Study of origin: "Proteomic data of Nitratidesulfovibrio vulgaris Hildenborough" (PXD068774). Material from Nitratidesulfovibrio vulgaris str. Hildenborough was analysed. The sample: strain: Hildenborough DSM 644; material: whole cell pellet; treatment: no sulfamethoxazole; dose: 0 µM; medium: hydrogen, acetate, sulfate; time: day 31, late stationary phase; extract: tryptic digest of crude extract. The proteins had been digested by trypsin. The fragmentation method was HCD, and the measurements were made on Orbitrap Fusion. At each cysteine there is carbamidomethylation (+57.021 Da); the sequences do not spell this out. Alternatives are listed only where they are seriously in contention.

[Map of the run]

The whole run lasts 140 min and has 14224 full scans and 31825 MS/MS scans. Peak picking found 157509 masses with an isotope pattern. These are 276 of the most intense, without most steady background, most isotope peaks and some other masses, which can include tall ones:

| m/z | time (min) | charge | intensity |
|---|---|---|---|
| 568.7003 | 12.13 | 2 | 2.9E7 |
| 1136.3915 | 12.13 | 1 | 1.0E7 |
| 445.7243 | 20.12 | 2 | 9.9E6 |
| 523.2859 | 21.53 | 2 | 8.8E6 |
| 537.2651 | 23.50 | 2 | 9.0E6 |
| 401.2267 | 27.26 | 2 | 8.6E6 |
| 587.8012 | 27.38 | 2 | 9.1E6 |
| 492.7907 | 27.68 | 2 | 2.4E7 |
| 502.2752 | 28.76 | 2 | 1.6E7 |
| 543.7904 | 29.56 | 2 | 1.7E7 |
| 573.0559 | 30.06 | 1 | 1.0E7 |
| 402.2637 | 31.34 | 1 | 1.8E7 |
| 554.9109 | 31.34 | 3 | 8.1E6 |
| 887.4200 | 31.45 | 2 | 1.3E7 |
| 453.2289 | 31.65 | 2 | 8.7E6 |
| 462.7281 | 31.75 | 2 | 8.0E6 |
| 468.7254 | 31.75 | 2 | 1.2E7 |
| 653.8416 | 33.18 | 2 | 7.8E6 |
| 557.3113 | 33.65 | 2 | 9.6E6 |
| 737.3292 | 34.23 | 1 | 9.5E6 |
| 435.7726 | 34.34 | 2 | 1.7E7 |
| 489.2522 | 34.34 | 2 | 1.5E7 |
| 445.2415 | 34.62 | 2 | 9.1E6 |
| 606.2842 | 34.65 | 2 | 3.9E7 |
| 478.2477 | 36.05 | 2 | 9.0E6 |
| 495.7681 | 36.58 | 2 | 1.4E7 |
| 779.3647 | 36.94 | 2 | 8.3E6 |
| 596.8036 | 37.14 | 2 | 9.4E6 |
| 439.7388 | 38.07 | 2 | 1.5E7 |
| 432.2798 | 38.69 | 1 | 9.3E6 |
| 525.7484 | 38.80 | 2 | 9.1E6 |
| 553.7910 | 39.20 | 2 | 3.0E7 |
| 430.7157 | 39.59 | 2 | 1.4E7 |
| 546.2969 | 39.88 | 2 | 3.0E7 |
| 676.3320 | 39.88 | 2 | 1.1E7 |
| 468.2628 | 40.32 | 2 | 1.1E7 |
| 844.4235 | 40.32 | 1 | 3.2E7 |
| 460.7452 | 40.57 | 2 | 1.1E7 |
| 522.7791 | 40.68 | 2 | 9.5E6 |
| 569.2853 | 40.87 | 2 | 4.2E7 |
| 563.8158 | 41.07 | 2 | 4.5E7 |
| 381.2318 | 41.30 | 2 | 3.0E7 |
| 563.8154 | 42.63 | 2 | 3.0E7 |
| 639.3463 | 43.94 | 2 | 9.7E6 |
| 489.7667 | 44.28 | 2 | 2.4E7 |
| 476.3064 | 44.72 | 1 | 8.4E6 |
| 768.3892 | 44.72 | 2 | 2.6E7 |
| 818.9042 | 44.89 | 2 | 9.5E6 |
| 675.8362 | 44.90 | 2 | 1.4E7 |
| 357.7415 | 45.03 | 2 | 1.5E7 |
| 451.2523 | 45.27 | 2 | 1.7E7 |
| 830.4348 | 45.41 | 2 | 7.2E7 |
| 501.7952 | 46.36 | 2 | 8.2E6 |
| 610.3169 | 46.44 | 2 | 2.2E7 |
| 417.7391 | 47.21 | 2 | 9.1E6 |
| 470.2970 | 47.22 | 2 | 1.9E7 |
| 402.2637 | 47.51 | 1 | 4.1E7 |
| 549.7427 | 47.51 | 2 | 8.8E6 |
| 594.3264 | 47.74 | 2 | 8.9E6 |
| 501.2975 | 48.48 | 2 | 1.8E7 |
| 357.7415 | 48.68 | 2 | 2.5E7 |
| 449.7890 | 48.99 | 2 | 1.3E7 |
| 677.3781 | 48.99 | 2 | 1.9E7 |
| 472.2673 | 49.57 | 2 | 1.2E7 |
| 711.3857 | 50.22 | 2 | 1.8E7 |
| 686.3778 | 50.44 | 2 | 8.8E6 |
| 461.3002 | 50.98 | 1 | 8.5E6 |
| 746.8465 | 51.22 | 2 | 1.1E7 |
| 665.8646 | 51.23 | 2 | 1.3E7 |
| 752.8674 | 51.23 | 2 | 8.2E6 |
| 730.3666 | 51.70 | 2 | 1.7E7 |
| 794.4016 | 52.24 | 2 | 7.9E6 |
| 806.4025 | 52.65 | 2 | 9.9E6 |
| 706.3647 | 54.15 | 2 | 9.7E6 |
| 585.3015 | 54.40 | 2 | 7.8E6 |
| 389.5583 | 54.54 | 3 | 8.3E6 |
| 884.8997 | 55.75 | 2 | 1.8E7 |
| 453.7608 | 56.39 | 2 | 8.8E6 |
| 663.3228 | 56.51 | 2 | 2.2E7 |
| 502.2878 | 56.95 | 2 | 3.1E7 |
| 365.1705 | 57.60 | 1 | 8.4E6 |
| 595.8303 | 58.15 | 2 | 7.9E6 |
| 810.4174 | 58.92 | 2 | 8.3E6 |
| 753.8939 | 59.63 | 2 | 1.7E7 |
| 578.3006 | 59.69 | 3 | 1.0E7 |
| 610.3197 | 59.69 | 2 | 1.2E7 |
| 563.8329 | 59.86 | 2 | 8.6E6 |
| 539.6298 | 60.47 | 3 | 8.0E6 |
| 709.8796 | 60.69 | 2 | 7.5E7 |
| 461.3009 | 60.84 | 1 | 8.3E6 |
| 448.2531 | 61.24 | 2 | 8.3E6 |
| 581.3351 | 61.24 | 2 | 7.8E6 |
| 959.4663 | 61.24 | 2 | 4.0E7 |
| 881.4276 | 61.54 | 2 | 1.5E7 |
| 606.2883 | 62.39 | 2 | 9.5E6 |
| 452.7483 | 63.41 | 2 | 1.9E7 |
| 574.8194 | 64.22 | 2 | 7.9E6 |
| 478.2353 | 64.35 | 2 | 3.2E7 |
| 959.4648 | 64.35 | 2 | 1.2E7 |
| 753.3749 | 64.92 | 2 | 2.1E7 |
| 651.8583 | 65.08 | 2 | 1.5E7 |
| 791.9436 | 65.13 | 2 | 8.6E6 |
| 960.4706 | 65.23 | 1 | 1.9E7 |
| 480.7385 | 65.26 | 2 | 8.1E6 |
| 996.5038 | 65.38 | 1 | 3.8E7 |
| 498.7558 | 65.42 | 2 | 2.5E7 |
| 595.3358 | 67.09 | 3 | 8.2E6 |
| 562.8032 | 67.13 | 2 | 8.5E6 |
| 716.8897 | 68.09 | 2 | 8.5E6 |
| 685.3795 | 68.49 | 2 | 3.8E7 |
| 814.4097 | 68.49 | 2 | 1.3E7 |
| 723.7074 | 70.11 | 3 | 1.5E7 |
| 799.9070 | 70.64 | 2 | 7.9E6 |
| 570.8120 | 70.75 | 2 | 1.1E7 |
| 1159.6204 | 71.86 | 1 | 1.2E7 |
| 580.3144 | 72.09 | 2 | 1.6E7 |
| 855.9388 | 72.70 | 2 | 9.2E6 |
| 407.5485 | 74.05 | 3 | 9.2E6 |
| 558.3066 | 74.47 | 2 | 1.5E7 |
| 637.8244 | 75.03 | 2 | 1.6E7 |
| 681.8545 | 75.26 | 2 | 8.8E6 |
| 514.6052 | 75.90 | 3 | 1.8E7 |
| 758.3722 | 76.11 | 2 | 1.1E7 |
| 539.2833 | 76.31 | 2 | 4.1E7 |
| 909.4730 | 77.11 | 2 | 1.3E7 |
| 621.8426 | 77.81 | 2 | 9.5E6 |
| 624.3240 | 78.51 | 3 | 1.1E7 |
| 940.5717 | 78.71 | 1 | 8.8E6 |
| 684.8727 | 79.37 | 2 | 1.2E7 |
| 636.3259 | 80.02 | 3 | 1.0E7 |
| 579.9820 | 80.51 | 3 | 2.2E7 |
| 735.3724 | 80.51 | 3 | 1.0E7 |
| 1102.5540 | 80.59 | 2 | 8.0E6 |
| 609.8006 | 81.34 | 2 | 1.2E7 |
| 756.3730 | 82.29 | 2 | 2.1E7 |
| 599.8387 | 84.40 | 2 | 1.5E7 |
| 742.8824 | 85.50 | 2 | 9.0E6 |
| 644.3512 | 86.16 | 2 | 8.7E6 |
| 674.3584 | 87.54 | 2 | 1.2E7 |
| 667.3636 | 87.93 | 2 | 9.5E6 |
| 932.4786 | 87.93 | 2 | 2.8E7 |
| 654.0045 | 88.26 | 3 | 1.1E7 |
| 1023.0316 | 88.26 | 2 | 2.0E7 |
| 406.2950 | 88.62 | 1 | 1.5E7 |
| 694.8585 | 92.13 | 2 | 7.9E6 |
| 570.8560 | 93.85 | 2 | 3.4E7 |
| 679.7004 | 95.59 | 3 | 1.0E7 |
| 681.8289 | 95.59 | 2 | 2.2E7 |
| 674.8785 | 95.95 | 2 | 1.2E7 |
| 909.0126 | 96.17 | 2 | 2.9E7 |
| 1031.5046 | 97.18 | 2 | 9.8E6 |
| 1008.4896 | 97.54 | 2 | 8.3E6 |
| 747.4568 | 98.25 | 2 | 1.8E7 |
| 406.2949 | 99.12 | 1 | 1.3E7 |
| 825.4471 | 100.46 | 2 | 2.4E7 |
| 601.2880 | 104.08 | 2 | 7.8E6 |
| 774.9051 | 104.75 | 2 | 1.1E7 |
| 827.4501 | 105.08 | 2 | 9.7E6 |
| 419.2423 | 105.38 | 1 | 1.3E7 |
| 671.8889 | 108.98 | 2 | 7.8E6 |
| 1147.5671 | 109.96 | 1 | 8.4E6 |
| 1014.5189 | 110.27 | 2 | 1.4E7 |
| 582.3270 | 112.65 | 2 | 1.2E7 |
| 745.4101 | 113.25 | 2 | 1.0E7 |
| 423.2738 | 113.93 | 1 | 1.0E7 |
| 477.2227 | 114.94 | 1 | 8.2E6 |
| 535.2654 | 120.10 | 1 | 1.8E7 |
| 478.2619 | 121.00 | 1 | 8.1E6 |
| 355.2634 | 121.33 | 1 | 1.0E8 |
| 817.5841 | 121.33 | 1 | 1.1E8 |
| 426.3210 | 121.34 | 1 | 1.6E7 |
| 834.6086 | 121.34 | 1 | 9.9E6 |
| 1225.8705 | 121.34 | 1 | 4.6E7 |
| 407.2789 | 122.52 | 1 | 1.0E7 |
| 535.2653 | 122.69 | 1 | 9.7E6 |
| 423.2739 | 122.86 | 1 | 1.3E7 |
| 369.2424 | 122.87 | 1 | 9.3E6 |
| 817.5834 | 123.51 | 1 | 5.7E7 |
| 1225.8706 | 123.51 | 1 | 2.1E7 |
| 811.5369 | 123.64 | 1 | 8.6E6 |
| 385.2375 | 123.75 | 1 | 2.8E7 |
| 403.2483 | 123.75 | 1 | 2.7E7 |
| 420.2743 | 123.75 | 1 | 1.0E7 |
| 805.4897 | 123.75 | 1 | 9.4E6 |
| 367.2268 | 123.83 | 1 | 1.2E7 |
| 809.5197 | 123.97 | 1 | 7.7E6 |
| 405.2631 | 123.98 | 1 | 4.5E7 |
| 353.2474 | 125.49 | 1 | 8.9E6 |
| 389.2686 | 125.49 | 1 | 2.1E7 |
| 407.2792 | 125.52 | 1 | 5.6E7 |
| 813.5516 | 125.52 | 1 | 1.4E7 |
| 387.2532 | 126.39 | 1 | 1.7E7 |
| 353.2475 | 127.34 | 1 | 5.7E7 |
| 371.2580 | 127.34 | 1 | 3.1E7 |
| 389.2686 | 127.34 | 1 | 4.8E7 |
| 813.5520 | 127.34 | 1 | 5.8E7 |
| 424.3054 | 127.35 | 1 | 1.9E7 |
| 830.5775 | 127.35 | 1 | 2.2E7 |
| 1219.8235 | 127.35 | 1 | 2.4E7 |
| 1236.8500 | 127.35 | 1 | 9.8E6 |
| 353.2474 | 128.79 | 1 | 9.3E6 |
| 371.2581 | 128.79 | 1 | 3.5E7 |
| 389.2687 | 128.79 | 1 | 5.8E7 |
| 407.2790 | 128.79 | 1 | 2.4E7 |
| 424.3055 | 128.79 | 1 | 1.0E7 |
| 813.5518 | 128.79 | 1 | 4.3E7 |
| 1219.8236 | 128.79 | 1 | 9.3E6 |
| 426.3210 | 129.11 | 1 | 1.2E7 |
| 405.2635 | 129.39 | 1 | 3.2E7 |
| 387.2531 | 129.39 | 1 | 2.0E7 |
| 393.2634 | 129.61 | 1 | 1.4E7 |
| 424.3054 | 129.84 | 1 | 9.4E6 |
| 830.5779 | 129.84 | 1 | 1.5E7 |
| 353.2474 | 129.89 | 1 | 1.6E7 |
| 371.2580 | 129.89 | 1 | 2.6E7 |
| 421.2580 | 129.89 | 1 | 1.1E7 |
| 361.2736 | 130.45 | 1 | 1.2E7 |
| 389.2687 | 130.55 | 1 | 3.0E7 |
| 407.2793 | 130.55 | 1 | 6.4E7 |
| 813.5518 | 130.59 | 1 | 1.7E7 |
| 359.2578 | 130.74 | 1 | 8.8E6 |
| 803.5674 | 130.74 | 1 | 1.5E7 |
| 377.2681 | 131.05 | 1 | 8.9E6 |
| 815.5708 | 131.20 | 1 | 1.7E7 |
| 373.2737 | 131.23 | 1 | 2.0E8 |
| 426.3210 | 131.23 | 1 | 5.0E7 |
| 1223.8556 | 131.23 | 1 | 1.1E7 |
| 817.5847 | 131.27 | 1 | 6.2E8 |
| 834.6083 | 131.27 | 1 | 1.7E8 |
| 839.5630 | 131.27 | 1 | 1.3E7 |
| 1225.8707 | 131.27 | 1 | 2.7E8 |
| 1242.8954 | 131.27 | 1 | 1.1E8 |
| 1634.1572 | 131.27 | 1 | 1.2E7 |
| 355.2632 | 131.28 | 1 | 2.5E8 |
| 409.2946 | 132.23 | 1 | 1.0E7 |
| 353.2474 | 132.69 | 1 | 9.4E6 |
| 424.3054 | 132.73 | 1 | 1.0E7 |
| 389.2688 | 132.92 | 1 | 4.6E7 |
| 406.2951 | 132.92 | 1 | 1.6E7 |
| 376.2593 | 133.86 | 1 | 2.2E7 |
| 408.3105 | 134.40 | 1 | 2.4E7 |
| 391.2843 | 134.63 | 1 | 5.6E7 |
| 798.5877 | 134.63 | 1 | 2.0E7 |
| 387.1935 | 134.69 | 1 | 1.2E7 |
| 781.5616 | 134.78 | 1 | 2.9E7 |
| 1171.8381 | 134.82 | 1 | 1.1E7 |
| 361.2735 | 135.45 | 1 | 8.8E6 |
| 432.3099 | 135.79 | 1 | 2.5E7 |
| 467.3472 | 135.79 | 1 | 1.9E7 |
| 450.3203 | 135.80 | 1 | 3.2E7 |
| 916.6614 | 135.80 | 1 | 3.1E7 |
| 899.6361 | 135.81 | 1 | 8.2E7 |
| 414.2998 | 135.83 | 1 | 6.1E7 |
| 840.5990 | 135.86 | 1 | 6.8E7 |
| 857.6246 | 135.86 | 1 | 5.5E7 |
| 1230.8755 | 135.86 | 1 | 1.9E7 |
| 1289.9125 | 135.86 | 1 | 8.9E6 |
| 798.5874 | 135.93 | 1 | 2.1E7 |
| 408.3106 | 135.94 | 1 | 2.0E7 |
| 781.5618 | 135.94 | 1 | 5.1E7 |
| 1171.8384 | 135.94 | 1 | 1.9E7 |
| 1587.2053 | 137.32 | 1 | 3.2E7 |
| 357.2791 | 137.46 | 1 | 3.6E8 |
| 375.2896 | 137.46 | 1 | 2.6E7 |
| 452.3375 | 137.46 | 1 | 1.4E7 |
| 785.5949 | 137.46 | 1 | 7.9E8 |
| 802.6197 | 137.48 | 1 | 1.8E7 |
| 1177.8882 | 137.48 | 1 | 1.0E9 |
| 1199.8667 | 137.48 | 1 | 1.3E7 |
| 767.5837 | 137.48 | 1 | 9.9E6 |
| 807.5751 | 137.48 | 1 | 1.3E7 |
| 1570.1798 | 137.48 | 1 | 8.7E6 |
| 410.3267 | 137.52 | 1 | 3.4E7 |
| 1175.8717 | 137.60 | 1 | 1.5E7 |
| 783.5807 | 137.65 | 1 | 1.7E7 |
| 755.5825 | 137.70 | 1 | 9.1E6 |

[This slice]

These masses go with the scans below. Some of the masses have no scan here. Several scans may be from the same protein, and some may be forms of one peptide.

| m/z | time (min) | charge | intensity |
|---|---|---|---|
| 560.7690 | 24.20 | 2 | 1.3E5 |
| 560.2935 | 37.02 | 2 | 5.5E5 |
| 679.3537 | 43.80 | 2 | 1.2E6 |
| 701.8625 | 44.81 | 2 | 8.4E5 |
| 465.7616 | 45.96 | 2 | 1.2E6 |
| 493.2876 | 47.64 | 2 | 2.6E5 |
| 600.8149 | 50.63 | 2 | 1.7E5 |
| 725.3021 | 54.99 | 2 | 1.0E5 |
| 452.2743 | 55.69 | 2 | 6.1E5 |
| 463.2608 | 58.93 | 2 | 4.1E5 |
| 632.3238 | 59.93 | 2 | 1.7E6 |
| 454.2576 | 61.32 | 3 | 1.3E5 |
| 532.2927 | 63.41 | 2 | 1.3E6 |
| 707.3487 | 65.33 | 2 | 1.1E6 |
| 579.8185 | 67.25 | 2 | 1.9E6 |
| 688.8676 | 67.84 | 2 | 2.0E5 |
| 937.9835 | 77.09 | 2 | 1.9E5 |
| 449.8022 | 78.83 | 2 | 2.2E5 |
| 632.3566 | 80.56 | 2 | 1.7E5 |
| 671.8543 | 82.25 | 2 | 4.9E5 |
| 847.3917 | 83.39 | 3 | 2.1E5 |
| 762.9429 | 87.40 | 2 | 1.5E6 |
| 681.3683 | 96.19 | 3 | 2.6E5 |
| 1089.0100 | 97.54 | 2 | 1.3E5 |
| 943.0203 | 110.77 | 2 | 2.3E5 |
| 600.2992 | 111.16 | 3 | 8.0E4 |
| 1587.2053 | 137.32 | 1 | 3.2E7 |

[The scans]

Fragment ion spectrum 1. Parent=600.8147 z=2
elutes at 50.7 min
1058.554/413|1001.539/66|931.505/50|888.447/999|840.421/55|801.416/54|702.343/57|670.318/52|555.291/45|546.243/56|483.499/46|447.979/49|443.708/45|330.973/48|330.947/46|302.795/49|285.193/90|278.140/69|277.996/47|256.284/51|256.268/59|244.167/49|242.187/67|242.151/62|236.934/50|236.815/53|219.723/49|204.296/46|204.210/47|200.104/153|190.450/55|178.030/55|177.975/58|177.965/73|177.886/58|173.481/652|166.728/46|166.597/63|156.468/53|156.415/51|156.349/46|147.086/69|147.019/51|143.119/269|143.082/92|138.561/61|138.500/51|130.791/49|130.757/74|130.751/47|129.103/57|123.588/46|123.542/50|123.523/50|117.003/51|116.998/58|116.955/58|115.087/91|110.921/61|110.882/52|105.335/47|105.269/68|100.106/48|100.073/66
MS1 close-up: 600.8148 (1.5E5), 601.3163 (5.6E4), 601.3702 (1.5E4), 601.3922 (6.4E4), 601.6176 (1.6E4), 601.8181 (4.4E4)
Leading candidate: AAGISVRPDDSL [99%]
Peak assignments: 546.243 is y5; 702.343 is y6; 801.416 is y7; 888.447 is y8; 1001.539 is y9; 1058.554 is y10; 143.082 is b2; 200.104 is b3; 115.087 is a2; 242.151 is AGI internal

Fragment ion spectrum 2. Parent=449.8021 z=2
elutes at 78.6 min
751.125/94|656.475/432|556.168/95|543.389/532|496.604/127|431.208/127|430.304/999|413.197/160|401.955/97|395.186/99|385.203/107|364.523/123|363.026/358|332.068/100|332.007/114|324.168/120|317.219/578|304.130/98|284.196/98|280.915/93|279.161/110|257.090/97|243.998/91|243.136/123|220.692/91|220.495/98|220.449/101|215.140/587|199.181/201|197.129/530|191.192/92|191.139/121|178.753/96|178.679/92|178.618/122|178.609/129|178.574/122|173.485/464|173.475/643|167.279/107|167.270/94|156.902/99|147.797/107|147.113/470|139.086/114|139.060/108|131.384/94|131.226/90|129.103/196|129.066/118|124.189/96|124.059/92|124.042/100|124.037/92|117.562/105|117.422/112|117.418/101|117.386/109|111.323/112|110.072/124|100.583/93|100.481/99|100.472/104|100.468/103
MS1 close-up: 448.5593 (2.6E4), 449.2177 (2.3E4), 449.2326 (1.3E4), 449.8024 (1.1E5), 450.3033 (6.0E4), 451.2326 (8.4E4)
Leading candidate: ELLIIGLK [99%]
Peak assignments: 147.113 is y1; 317.219 is y3; 430.304 is y4; 543.389 is y5; 656.475 is y6; 243.136 is b2; 129.103 is y1-H2O; 215.140 is a2; 284.196 is IIG internal

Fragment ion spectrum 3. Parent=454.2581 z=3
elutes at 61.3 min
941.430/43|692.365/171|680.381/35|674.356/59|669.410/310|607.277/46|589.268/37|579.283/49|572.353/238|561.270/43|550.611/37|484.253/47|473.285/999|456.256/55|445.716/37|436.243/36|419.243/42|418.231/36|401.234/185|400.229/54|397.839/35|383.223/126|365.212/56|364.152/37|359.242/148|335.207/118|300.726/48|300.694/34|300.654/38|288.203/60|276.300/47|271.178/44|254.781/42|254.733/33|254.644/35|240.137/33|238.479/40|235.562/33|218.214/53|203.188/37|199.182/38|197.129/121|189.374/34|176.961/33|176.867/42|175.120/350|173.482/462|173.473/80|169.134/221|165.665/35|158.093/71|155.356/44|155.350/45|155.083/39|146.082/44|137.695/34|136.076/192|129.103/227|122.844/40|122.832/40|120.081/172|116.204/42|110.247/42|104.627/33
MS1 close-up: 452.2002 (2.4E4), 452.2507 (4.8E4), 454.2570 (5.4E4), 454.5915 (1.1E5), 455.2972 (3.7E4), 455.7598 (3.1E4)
Leading candidate: IKEYASPVNAIR [98%]
Peak assignments: 175.120 is y1; 288.203 is y2; 359.242 is y3; 473.285 is y4; 572.353 is y5; 669.410 is y6; 335.207 is y6^2; 692.365 is b6; 158.093 is y1-NH3; 271.178 is y2-NH3; 456.256 is y4-NH3; 674.356 is b6-H2O; 169.134 is PV-CO internal; 197.129 is PV internal; 364.152 is EYA internal; 136.076 is immonium Y

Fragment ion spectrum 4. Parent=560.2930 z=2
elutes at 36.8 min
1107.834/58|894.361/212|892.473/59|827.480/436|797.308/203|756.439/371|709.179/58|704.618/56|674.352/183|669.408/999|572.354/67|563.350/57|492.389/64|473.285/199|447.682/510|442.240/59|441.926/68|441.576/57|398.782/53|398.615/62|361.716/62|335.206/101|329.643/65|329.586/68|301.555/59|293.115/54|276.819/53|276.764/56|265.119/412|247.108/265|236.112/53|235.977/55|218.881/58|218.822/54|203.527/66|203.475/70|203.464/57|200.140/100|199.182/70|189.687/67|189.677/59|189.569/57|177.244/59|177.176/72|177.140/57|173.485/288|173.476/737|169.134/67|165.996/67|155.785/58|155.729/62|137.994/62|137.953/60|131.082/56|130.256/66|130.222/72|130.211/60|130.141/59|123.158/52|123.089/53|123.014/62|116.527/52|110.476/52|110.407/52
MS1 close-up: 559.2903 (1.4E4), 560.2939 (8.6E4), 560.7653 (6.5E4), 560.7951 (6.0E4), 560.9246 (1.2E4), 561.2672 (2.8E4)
Relative to scan 3, the neutral mass is about 241.18 Da lighter. The peaks in common include scan 3's y4, y5, y6 and y6^2.
Leading candidate: EYASPVNAIR [99%]
Peak assignments: 473.285 is y4; 572.354 is y5; 669.408 is y6; 335.206 is y6^2; 756.439 is y7; 827.480 is y8; 293.115 is b2; 265.119 is a2

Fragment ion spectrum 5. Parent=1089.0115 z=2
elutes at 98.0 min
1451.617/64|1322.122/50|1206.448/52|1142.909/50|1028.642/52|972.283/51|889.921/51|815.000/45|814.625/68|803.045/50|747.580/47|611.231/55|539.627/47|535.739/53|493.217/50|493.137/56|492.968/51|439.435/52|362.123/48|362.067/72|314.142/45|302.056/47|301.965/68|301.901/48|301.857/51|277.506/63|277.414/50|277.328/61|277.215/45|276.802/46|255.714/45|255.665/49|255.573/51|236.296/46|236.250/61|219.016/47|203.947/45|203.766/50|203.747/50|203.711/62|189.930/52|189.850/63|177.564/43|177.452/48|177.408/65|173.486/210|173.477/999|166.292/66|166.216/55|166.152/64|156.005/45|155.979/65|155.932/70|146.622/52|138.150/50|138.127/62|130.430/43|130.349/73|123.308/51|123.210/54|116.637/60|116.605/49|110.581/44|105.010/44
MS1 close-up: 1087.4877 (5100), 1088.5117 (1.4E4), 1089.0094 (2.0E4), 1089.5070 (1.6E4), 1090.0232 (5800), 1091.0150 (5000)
Leading candidate: unassigned

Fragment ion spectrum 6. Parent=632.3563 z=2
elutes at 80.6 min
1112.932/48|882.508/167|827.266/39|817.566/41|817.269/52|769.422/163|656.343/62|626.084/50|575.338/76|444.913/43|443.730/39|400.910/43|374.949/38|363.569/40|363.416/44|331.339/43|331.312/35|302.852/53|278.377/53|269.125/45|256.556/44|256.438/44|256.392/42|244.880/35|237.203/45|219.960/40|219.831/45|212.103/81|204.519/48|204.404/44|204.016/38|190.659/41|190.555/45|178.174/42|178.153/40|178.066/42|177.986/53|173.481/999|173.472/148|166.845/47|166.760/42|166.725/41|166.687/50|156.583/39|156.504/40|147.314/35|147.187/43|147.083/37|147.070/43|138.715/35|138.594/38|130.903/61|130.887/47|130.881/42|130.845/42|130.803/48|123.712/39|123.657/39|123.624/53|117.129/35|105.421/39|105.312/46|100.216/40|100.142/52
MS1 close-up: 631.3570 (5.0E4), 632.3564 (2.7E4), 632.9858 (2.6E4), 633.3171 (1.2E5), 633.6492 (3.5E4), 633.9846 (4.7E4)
Leading candidate: NPGILISGHDLK [90%]
Peak assignments: 656.343 is y6; 769.422 is y7; 882.508 is y8; 575.338 is y11^2; 212.103 is b2; 269.125 is b3

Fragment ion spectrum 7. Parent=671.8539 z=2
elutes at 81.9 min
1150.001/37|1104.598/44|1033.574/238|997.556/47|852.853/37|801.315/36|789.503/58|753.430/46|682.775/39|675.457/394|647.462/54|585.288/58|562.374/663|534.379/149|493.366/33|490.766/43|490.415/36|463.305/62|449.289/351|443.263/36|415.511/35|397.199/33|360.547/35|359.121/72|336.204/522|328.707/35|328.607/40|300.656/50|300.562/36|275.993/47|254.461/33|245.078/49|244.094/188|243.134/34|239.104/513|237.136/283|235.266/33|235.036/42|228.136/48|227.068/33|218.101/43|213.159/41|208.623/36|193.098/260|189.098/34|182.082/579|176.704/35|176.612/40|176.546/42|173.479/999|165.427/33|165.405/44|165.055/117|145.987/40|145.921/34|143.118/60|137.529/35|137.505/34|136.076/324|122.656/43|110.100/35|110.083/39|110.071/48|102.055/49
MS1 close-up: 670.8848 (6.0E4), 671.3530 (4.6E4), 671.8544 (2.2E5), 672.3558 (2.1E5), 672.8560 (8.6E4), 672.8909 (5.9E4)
Leading candidate: VHVILINEDAGY [99%]
Peak assignments: 182.082 is y1; 239.104 is y2; 237.136 is b2; 336.204 is b3; 449.289 is b4; 562.374 is b5; 675.457 is b6; 789.503 is b7; 1033.574 is b9; 534.379 is a5; 647.462 is a6; 213.159 is VI internal; 227.068 is ED-H2O internal; 228.136 is IN internal; 244.094 is NE internal; 245.078 is ED internal; 359.121 is NED internal; 463.305 is HVIL internal; 102.055 is immonium E; 110.071 is immonium H; 136.076 is immonium Y

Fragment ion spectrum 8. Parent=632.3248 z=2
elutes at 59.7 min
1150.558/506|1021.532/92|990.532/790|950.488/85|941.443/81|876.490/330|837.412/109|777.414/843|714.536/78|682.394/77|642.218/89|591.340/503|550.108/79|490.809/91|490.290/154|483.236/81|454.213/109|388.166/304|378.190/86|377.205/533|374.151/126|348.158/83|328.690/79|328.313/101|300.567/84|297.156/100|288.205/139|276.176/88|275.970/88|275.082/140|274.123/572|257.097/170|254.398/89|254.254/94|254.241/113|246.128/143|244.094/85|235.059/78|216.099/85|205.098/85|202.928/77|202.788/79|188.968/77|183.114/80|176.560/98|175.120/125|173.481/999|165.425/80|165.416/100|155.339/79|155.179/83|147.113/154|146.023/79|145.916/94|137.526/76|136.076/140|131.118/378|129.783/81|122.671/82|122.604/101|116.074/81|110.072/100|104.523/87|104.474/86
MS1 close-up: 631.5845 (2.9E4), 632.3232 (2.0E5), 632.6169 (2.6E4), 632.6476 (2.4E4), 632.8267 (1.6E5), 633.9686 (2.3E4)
Leading candidate: ICNVWTITEK [99%]
Peak assignments: 147.113 is y1; 377.205 is y3; 490.290 is y4; 591.340 is y5; 777.414 is y6; 876.490 is y7; 990.532 is y8; 1150.558 is y9; 274.123 is b2; 388.166 is b3; 246.128 is a2; 275.082 is CN internal; 374.151 is CNV internal

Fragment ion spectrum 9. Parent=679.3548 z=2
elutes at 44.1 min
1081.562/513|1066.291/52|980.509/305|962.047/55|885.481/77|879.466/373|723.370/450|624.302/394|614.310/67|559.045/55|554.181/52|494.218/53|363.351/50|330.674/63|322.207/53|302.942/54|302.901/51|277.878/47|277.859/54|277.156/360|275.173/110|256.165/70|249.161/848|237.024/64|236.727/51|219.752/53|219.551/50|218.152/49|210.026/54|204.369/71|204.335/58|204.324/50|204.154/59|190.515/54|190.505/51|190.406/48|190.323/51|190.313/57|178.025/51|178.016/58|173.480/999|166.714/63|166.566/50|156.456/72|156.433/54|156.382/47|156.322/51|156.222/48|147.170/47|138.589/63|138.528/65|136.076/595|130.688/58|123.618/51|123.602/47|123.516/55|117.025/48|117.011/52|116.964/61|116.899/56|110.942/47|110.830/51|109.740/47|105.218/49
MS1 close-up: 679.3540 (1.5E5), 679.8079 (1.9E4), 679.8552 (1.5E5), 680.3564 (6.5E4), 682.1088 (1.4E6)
Leading candidate: LYTTGVVGYEGAK [99%]
Peak assignments: 218.152 is y2; 275.173 is y3; 624.302 is y6; 723.370 is y7; 879.466 is y9; 980.509 is y10; 1081.562 is y11; 277.156 is b2; 249.161 is a2; 256.165 is GVV internal; 136.076 is immonium Y

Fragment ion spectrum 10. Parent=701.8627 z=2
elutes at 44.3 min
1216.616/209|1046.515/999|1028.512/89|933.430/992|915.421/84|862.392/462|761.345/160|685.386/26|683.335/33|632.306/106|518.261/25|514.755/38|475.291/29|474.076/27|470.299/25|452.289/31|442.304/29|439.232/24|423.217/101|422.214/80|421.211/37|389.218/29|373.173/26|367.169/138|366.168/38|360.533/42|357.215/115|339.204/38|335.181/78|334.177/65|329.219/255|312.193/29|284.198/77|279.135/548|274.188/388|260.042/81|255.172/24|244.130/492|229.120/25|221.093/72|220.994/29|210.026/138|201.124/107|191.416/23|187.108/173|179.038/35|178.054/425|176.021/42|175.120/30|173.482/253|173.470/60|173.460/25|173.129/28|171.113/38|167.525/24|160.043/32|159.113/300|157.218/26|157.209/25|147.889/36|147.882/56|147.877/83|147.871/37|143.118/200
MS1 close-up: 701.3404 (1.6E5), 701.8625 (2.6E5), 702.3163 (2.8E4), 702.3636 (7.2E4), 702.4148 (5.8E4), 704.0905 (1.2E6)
Leading candidate: SVGILATENEDVR [99%]
Peak assignments: 175.120 is y1; 274.188 is y2; 389.218 is y3; 518.261 is y4; 632.306 is y5; 761.345 is y6; 862.392 is y7; 933.430 is y8; 1046.515 is y9; 1216.616 is y11; 187.108 is b2; 244.130 is b3; 357.215 is b4; 470.299 is b5; 915.421 is y8-H2O; 1028.512 is y9-H2O; 514.755 is y9-H2O^2; 339.204 is b4-H2O; 452.289 is b5-H2O; 159.113 is a2; 329.219 is a4; 442.304 is a5; 143.118 is GI-CO internal; 171.113 is GI internal; 284.198 is GIL internal

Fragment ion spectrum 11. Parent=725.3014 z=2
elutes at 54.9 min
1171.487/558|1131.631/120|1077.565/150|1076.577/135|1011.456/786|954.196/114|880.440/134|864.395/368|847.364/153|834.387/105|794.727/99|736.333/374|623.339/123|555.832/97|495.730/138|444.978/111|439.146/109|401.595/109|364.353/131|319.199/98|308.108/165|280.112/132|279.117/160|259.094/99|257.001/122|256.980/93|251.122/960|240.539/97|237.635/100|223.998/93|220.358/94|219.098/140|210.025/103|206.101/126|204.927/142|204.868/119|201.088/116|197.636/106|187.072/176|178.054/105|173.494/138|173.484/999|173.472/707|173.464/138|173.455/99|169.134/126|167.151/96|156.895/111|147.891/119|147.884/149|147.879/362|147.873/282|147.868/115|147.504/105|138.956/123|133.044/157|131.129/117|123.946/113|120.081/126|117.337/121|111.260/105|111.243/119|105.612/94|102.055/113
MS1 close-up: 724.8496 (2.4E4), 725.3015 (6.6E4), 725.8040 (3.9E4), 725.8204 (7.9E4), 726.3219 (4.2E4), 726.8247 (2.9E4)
Leading candidate: MFCFQCQETAK [99%]
Peak assignments: 319.199 is y3; 736.333 is y6; 864.395 is y7; 1011.456 is y8; 1171.487 is y9; 279.117 is b2; 439.146 is b3; 847.364 is y7-NH3; 251.122 is a2; 102.055 is immonium E; 120.081 is immonium F; 133.044 is immonium C(cam)

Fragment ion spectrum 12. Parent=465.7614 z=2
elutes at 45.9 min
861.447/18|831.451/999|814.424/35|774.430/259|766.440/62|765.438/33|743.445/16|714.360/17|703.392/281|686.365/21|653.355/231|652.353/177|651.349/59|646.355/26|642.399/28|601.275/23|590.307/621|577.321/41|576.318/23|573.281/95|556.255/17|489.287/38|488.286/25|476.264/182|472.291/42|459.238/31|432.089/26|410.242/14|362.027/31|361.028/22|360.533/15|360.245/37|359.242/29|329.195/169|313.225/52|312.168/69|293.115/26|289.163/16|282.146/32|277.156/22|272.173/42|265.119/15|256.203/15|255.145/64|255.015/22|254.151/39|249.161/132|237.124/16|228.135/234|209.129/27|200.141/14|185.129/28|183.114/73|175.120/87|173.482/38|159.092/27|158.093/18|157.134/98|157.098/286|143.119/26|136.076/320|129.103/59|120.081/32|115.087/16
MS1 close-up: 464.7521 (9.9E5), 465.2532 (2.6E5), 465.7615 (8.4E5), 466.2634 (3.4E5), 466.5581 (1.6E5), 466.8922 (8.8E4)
Leading candidate: VGAINFGPR [99%]
Peak assignments: 175.120 is y1; 272.173 is y2; 329.195 is y3; 476.264 is y4; 590.307 is y5; 703.392 is y6; 774.430 is y7; 831.451 is y8; 157.098 is b2; 228.135 is b3; 158.093 is y1-NH3; 255.145 is y2-NH3; 312.168 is y3-NH3; 459.238 is y4-NH3; 573.281 is y5-NH3; 686.365 is y6-NH3; 814.424 is y8-NH3; 129.103 is a2; 200.141 is a3; 157.134 is AI-CO internal; 185.129 is AI internal; 120.081 is immonium F

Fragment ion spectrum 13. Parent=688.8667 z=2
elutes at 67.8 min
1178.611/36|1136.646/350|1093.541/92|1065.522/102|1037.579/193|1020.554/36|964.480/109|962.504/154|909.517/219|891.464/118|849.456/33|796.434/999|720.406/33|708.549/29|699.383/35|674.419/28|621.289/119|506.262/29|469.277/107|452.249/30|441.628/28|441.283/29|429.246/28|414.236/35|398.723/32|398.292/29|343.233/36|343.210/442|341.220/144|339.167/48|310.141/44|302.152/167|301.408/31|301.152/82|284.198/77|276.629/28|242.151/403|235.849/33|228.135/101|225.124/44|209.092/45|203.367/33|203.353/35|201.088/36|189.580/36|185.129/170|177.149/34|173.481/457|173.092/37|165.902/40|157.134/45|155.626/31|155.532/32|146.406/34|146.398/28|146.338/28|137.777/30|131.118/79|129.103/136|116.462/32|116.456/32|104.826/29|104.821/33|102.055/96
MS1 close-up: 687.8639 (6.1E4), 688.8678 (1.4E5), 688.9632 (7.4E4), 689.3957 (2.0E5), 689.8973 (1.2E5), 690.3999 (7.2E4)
Leading candidate: LAVMAGCTEAILK [85%]
Peak assignments: 891.464 is y8; 962.504 is y9; 1093.541 is y10; 185.129 is b2; 284.198 is b3; 129.103 is y1-H2O; 157.134 is a2; 102.055 is immonium E
Likely also present: IQVQLPGLADPAR, charge 2, m/z 689.40; its peaks: 242.151 is b2; 341.220 is b3; 343.210 is y3; 469.277 is b4; 699.383 is y7; 796.434 is y8; 909.517 is y9; 1037.579 is y10; 1136.646 is y11

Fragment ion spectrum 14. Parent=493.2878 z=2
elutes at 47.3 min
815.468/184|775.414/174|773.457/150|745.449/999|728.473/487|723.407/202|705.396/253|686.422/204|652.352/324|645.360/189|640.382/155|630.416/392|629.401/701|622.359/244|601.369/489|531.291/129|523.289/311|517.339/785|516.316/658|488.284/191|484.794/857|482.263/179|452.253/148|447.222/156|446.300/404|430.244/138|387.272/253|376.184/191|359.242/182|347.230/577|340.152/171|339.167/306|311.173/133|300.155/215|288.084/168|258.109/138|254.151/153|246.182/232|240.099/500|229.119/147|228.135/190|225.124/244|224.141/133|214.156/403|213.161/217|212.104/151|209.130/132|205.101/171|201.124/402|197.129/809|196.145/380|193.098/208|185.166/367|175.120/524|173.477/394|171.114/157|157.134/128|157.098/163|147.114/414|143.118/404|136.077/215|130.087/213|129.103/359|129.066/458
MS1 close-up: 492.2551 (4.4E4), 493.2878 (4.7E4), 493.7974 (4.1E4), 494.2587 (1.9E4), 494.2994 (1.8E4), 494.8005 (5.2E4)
Leading candidate: EQVIELVR [99%]
Peak assignments: 175.120 is y1; 387.272 is y3; 516.316 is y4; 629.401 is y5; 728.473 is y6; 258.109 is b2; 240.099 is b2-H2O; 339.167 is b3-H2O; 340.152 is b3-NH3; 452.253 is b4-H2O
Likely also present: QIDLAVTVK, charge 2, m/z 493.80; its peaks: 147.114 is y1; 246.182 is y2; 347.230 is y3; 446.300 is y4; 517.339 is y5; 745.449 is y7

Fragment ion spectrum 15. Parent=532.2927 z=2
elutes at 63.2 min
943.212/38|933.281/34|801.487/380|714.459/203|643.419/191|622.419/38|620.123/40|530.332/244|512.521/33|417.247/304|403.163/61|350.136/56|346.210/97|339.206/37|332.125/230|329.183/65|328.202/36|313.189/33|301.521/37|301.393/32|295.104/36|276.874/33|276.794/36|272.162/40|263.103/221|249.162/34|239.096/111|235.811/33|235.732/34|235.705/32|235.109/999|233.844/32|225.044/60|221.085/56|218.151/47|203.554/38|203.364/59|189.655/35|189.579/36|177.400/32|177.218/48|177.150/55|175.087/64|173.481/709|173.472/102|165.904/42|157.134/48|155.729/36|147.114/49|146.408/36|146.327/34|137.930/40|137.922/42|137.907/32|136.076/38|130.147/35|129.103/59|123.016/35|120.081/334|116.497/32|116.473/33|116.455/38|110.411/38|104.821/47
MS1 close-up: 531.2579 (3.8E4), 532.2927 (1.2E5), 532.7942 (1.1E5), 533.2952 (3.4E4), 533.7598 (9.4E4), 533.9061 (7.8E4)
Leading candidate: DFSALIAQAK [99%]
Peak assignments: 147.114 is y1; 218.151 is y2; 346.210 is y3; 417.247 is y4; 530.332 is y5; 643.419 is y6; 714.459 is y7; 801.487 is y8; 263.103 is b2; 350.136 is b3; 129.103 is y1-H2O; 328.202 is y3-H2O; 329.183 is y3-NH3; 332.125 is b3-H2O; 403.163 is b4-H2O; 235.109 is a2; 272.162 is SAL internal; 313.189 is IAQ internal; 120.081 is immonium F

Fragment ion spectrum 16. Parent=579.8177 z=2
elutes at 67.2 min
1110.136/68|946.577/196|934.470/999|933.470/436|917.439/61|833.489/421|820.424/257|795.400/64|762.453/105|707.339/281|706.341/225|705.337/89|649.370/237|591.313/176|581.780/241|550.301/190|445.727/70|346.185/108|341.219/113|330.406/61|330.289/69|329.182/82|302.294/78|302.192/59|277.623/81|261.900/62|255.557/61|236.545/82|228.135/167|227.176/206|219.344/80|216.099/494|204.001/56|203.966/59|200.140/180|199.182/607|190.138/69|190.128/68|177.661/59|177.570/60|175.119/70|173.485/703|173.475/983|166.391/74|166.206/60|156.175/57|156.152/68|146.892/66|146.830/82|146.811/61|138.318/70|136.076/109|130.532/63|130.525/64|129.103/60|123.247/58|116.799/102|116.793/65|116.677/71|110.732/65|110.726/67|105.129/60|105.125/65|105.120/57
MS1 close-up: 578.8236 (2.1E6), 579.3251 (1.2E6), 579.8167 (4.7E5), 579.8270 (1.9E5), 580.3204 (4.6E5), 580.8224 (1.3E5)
Leading candidate: LINLDMIGNR [90%]
Peak assignments: 175.119 is y1; 346.185 is y3; 705.337 is y6; 227.176 is b2; 341.219 is b3; 199.182 is a2

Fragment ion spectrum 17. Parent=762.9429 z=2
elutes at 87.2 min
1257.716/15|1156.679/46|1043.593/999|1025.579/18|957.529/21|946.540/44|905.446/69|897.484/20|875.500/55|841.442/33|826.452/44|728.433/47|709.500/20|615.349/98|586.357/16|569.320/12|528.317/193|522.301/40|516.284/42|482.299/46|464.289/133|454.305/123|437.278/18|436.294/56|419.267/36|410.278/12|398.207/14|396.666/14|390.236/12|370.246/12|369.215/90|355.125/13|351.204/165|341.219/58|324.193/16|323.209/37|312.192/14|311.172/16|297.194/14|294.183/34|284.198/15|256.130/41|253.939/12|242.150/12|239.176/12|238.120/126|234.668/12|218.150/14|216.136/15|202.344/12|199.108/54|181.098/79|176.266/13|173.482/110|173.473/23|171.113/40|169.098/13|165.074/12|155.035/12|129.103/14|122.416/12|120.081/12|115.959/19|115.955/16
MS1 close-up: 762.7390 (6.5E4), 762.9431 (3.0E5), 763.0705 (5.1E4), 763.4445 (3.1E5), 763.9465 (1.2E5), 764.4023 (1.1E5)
Leading candidate: LGPTLPAFLSPNVAK [99%]
Peak assignments: 218.150 is y2; 528.317 is y5; 615.349 is y6; 728.433 is y7; 875.500 is y8; 946.540 is y9; 1043.593 is y10; 522.301 is y10^2; 1156.679 is y11; 1257.716 is y12; 171.113 is b2; 369.215 is b4; 482.299 is b5; 129.103 is y1-H2O; 1025.579 is y10-H2O; 351.204 is b4-H2O; 464.289 is b5-H2O; 341.219 is a4; 454.305 is a5; 169.098 is PA internal; 181.098 is PT-H2O internal; 199.108 is PT internal; 238.120 is GPT-H2O internal; 256.130 is GPT internal; 294.183 is PTL-H2O internal; 311.172 is PNV internal; 312.192 is PTL internal; 398.207 is SPNV internal; 516.284 is PAFLS internal; 120.081 is immonium F

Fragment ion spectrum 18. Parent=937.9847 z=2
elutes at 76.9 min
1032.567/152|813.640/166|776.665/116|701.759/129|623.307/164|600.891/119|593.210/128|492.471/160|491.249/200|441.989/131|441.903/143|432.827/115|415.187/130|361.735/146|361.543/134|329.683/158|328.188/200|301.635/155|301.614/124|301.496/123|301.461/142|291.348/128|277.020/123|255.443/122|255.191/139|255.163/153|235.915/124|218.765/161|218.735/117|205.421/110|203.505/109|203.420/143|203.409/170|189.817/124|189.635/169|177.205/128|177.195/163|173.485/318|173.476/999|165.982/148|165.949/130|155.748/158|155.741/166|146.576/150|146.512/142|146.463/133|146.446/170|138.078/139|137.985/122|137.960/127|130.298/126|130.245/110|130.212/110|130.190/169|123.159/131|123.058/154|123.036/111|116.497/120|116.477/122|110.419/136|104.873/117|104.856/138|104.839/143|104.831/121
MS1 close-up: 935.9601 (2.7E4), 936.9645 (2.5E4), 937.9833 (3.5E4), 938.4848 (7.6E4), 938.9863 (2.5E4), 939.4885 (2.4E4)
Leading candidate: unknown

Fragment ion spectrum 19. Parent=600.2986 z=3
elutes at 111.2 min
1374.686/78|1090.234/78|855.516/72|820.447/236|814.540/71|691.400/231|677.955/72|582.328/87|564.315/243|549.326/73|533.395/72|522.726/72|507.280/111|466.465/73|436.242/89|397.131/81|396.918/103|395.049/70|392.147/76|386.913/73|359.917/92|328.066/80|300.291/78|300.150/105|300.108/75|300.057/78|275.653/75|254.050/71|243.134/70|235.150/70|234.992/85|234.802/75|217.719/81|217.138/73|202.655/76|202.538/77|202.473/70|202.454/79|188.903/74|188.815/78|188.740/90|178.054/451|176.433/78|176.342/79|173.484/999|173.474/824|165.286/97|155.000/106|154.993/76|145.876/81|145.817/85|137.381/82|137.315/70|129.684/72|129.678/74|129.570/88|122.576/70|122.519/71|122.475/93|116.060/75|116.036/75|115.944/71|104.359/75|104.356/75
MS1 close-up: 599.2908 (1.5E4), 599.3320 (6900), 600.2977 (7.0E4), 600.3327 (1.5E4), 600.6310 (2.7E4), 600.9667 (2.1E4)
Leading candidate: TEIDEFMLEALASTTK [70%]
Peak assignments: 436.242 is y4; 507.280 is y5; 691.400 is y7; 820.447 is y8

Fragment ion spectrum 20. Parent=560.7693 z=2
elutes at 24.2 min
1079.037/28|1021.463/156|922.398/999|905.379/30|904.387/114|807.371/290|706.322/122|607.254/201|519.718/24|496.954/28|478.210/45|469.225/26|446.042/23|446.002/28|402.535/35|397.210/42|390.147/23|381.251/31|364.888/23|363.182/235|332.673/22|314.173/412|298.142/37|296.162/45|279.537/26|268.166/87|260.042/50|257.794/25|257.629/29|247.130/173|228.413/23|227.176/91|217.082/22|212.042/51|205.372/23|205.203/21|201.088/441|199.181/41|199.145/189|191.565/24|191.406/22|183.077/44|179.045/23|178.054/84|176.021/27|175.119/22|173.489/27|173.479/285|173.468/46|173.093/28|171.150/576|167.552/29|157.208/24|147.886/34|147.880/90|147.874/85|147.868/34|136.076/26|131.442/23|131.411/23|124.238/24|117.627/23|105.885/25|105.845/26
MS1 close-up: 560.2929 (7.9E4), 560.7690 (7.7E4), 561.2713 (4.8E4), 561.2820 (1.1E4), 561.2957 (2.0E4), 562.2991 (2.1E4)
Leading candidate: VVDTVEDGMR [99%]
Peak assignments: 175.119 is y1; 363.182 is y3; 478.210 is y4; 607.254 is y5; 706.322 is y6; 807.371 is y7; 922.398 is y8; 1021.463 is y9; 199.145 is b2; 314.173 is b3; 904.387 is y8-H2O; 905.379 is y8-NH3; 296.162 is b3-H2O; 397.210 is b4-H2O; 171.150 is a2; 217.082 is DT internal

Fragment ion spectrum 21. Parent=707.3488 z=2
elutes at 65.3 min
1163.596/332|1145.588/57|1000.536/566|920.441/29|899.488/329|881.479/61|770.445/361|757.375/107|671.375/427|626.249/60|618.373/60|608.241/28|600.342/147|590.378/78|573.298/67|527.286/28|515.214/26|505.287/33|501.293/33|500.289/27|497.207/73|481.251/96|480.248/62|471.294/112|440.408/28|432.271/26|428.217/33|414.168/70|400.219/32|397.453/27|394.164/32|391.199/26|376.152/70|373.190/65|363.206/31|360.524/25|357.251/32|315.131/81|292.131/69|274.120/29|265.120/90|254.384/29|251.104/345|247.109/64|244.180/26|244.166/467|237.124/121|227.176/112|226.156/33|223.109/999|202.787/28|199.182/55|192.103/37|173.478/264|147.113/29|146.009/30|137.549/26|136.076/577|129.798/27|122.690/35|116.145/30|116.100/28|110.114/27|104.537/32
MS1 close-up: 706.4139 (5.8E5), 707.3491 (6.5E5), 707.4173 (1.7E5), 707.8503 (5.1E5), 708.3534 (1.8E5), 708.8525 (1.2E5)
Leading candidate: SYYTEVAENLPK [99%]
Peak assignments: 147.113 is y1; 244.166 is y2; 357.251 is y3; 471.294 is y4; 600.342 is y5; 671.375 is y6; 770.445 is y7; 899.488 is y8; 1000.536 is y9; 1163.596 is y10; 251.104 is b2; 414.168 is b3; 515.214 is b4; 226.156 is y2-H2O; 881.479 is y8-H2O; 1145.588 is y10-H2O; 573.298 is y10-H2O^2; 497.207 is b4-H2O; 626.249 is b5-H2O; 223.109 is a2; 237.124 is YT-CO internal; 247.109 is YT-H2O internal; 265.120 is YT internal; 315.131 is AEN internal; 376.152 is YTE-H2O internal; 394.164 is YTE internal; 428.217 is AENL internal; 136.076 is immonium Y

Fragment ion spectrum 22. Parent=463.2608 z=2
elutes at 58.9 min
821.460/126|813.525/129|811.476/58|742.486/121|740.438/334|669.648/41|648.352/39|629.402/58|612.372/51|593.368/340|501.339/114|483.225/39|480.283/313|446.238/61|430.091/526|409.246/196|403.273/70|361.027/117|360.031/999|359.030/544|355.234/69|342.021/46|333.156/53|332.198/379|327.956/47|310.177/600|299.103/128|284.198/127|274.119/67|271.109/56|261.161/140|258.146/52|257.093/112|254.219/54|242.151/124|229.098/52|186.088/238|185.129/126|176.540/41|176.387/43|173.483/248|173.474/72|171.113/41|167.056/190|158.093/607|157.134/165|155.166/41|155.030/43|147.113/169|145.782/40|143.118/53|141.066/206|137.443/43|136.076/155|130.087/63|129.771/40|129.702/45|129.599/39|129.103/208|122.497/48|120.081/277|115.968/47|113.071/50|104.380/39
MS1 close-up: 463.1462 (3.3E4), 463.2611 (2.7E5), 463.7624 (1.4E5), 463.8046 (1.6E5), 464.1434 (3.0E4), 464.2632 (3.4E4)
Leading candidate: NAFLAVYK [99%]
Peak assignments: 147.113 is y1; 310.177 is y2; 409.246 is y3; 480.283 is y4; 593.368 is y5; 740.438 is y6; 811.476 is y7; 186.088 is b2; 333.156 is b3; 446.238 is b4; 129.103 is y1-H2O; 130.087 is y1-NH3; 158.093 is a2; 284.198 is LAV internal; 332.198 is AFL internal; 120.081 is immonium F; 136.076 is immonium Y
Likely also present: LAIQLLQK, charge 2, m/z 463.81; its peaks: 185.129 is b2; 501.339 is y4; 629.402 is y5; 742.486 is y6; 813.525 is y7

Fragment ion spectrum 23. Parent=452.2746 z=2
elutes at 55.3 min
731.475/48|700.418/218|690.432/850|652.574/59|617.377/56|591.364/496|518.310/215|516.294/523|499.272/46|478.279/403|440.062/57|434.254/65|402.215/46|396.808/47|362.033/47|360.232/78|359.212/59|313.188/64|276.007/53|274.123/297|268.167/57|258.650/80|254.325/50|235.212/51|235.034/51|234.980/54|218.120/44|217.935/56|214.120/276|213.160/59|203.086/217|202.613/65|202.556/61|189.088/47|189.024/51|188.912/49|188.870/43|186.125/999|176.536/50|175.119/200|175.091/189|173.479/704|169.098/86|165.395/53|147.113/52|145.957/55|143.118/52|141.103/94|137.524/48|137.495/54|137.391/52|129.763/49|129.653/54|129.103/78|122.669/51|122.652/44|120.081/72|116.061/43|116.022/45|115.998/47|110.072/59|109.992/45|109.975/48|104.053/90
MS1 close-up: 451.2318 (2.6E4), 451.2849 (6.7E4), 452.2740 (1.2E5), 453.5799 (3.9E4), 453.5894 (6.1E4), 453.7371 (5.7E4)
Leading candidate: NVVLFVGR [95%]
Peak assignments: 175.119 is y1; 478.279 is y4; 591.364 is y5; 690.432 is y6; 214.120 is b2; 313.188 is b3; 186.125 is a2; 360.232 is VLF internal; 120.081 is immonium F

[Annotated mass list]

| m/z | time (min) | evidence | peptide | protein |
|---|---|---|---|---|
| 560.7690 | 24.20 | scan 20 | VVDTVEDGMR | LUD domain-containing protein (Q72A59) |
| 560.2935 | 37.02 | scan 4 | EYASPVNAIR | LUD domain-containing protein (Q72A59) |
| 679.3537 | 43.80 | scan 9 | LYTTGVVGYEGAK | hcp |
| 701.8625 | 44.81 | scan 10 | SVGILATENEDVR | hcp |
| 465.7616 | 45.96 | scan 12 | VGAINFGPR | LUD domain-containing protein (Q72A59) |
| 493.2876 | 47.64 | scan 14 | EQVIELVR | Uncharacterized protein (Q72G24) |
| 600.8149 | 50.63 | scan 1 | AAGISVRPDDSL | Uncharacterized protein (Q72G24) |
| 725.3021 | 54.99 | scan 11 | MFCFQCQETAK | hcp |
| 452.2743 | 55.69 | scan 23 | NVVLFVGR | LUD domain-containing protein (Q72A59) |
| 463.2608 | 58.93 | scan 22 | NAFLAVYK | hcp |
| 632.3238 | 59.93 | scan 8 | ICNVWTITEK | LUD domain-containing protein (Q72A59) |
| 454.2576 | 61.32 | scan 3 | IKEYASPVNAIR | LUD domain-containing protein (Q72A59) |
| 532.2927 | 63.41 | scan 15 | DFSALIAQAK | hcp |
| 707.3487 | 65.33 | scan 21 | SYYTEVAENLPK | hcp |
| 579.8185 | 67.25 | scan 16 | LINLDMIGNR | LUD domain-containing protein (Q72A59) |
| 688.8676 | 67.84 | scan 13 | LAVMAGCTEAILK | Uncharacterized protein (Q72G24) |
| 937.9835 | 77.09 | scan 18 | unlabelled | - |
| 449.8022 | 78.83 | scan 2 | ELLIIGLK | hcp |
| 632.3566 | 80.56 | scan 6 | NPGILISGHDLK | hcp |
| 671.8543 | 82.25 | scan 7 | VHVILINEDAGY | LUD domain-containing protein (Q72A59) |
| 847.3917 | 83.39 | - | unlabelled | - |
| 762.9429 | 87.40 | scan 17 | LGPTLPAFLSPNVAK | hcp |
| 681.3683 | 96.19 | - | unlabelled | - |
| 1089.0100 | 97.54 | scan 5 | unlabelled | - |
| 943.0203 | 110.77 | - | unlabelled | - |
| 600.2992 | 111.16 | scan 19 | TEIDEFMLEALASTTK (uncertain) | hcp, if the peptide is right |
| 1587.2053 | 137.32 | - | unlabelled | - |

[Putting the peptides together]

- Scans 1, 13 and 14: 3 peptides of Uncharacterized protein (DVU_0037, Q72G24). These scans cover residues 24-31, 82-94 and 127-138 of its 138 residues.
- Scans 2, 6, 9, 10, 11, 15, 17, 21 and 22: 9 peptides of Hydroxylamine reductase (hcp, P31101). These scans cover residues 1-11, 96-103, 133-145, 149-156, 236-247, 326-338, 350-359, 414-425 and 514-528 of its 553 residues. Scan 19 may belong here too.
- Scans 3, 4, 7, 8, 12, 16, 20 and 23: 8 peptides of LUD domain-containing protein (DVU_2138, Q72A59). These scans cover residues 117-143, 146-155, 157-168, 190-199 and 206-217 of its 217 residues.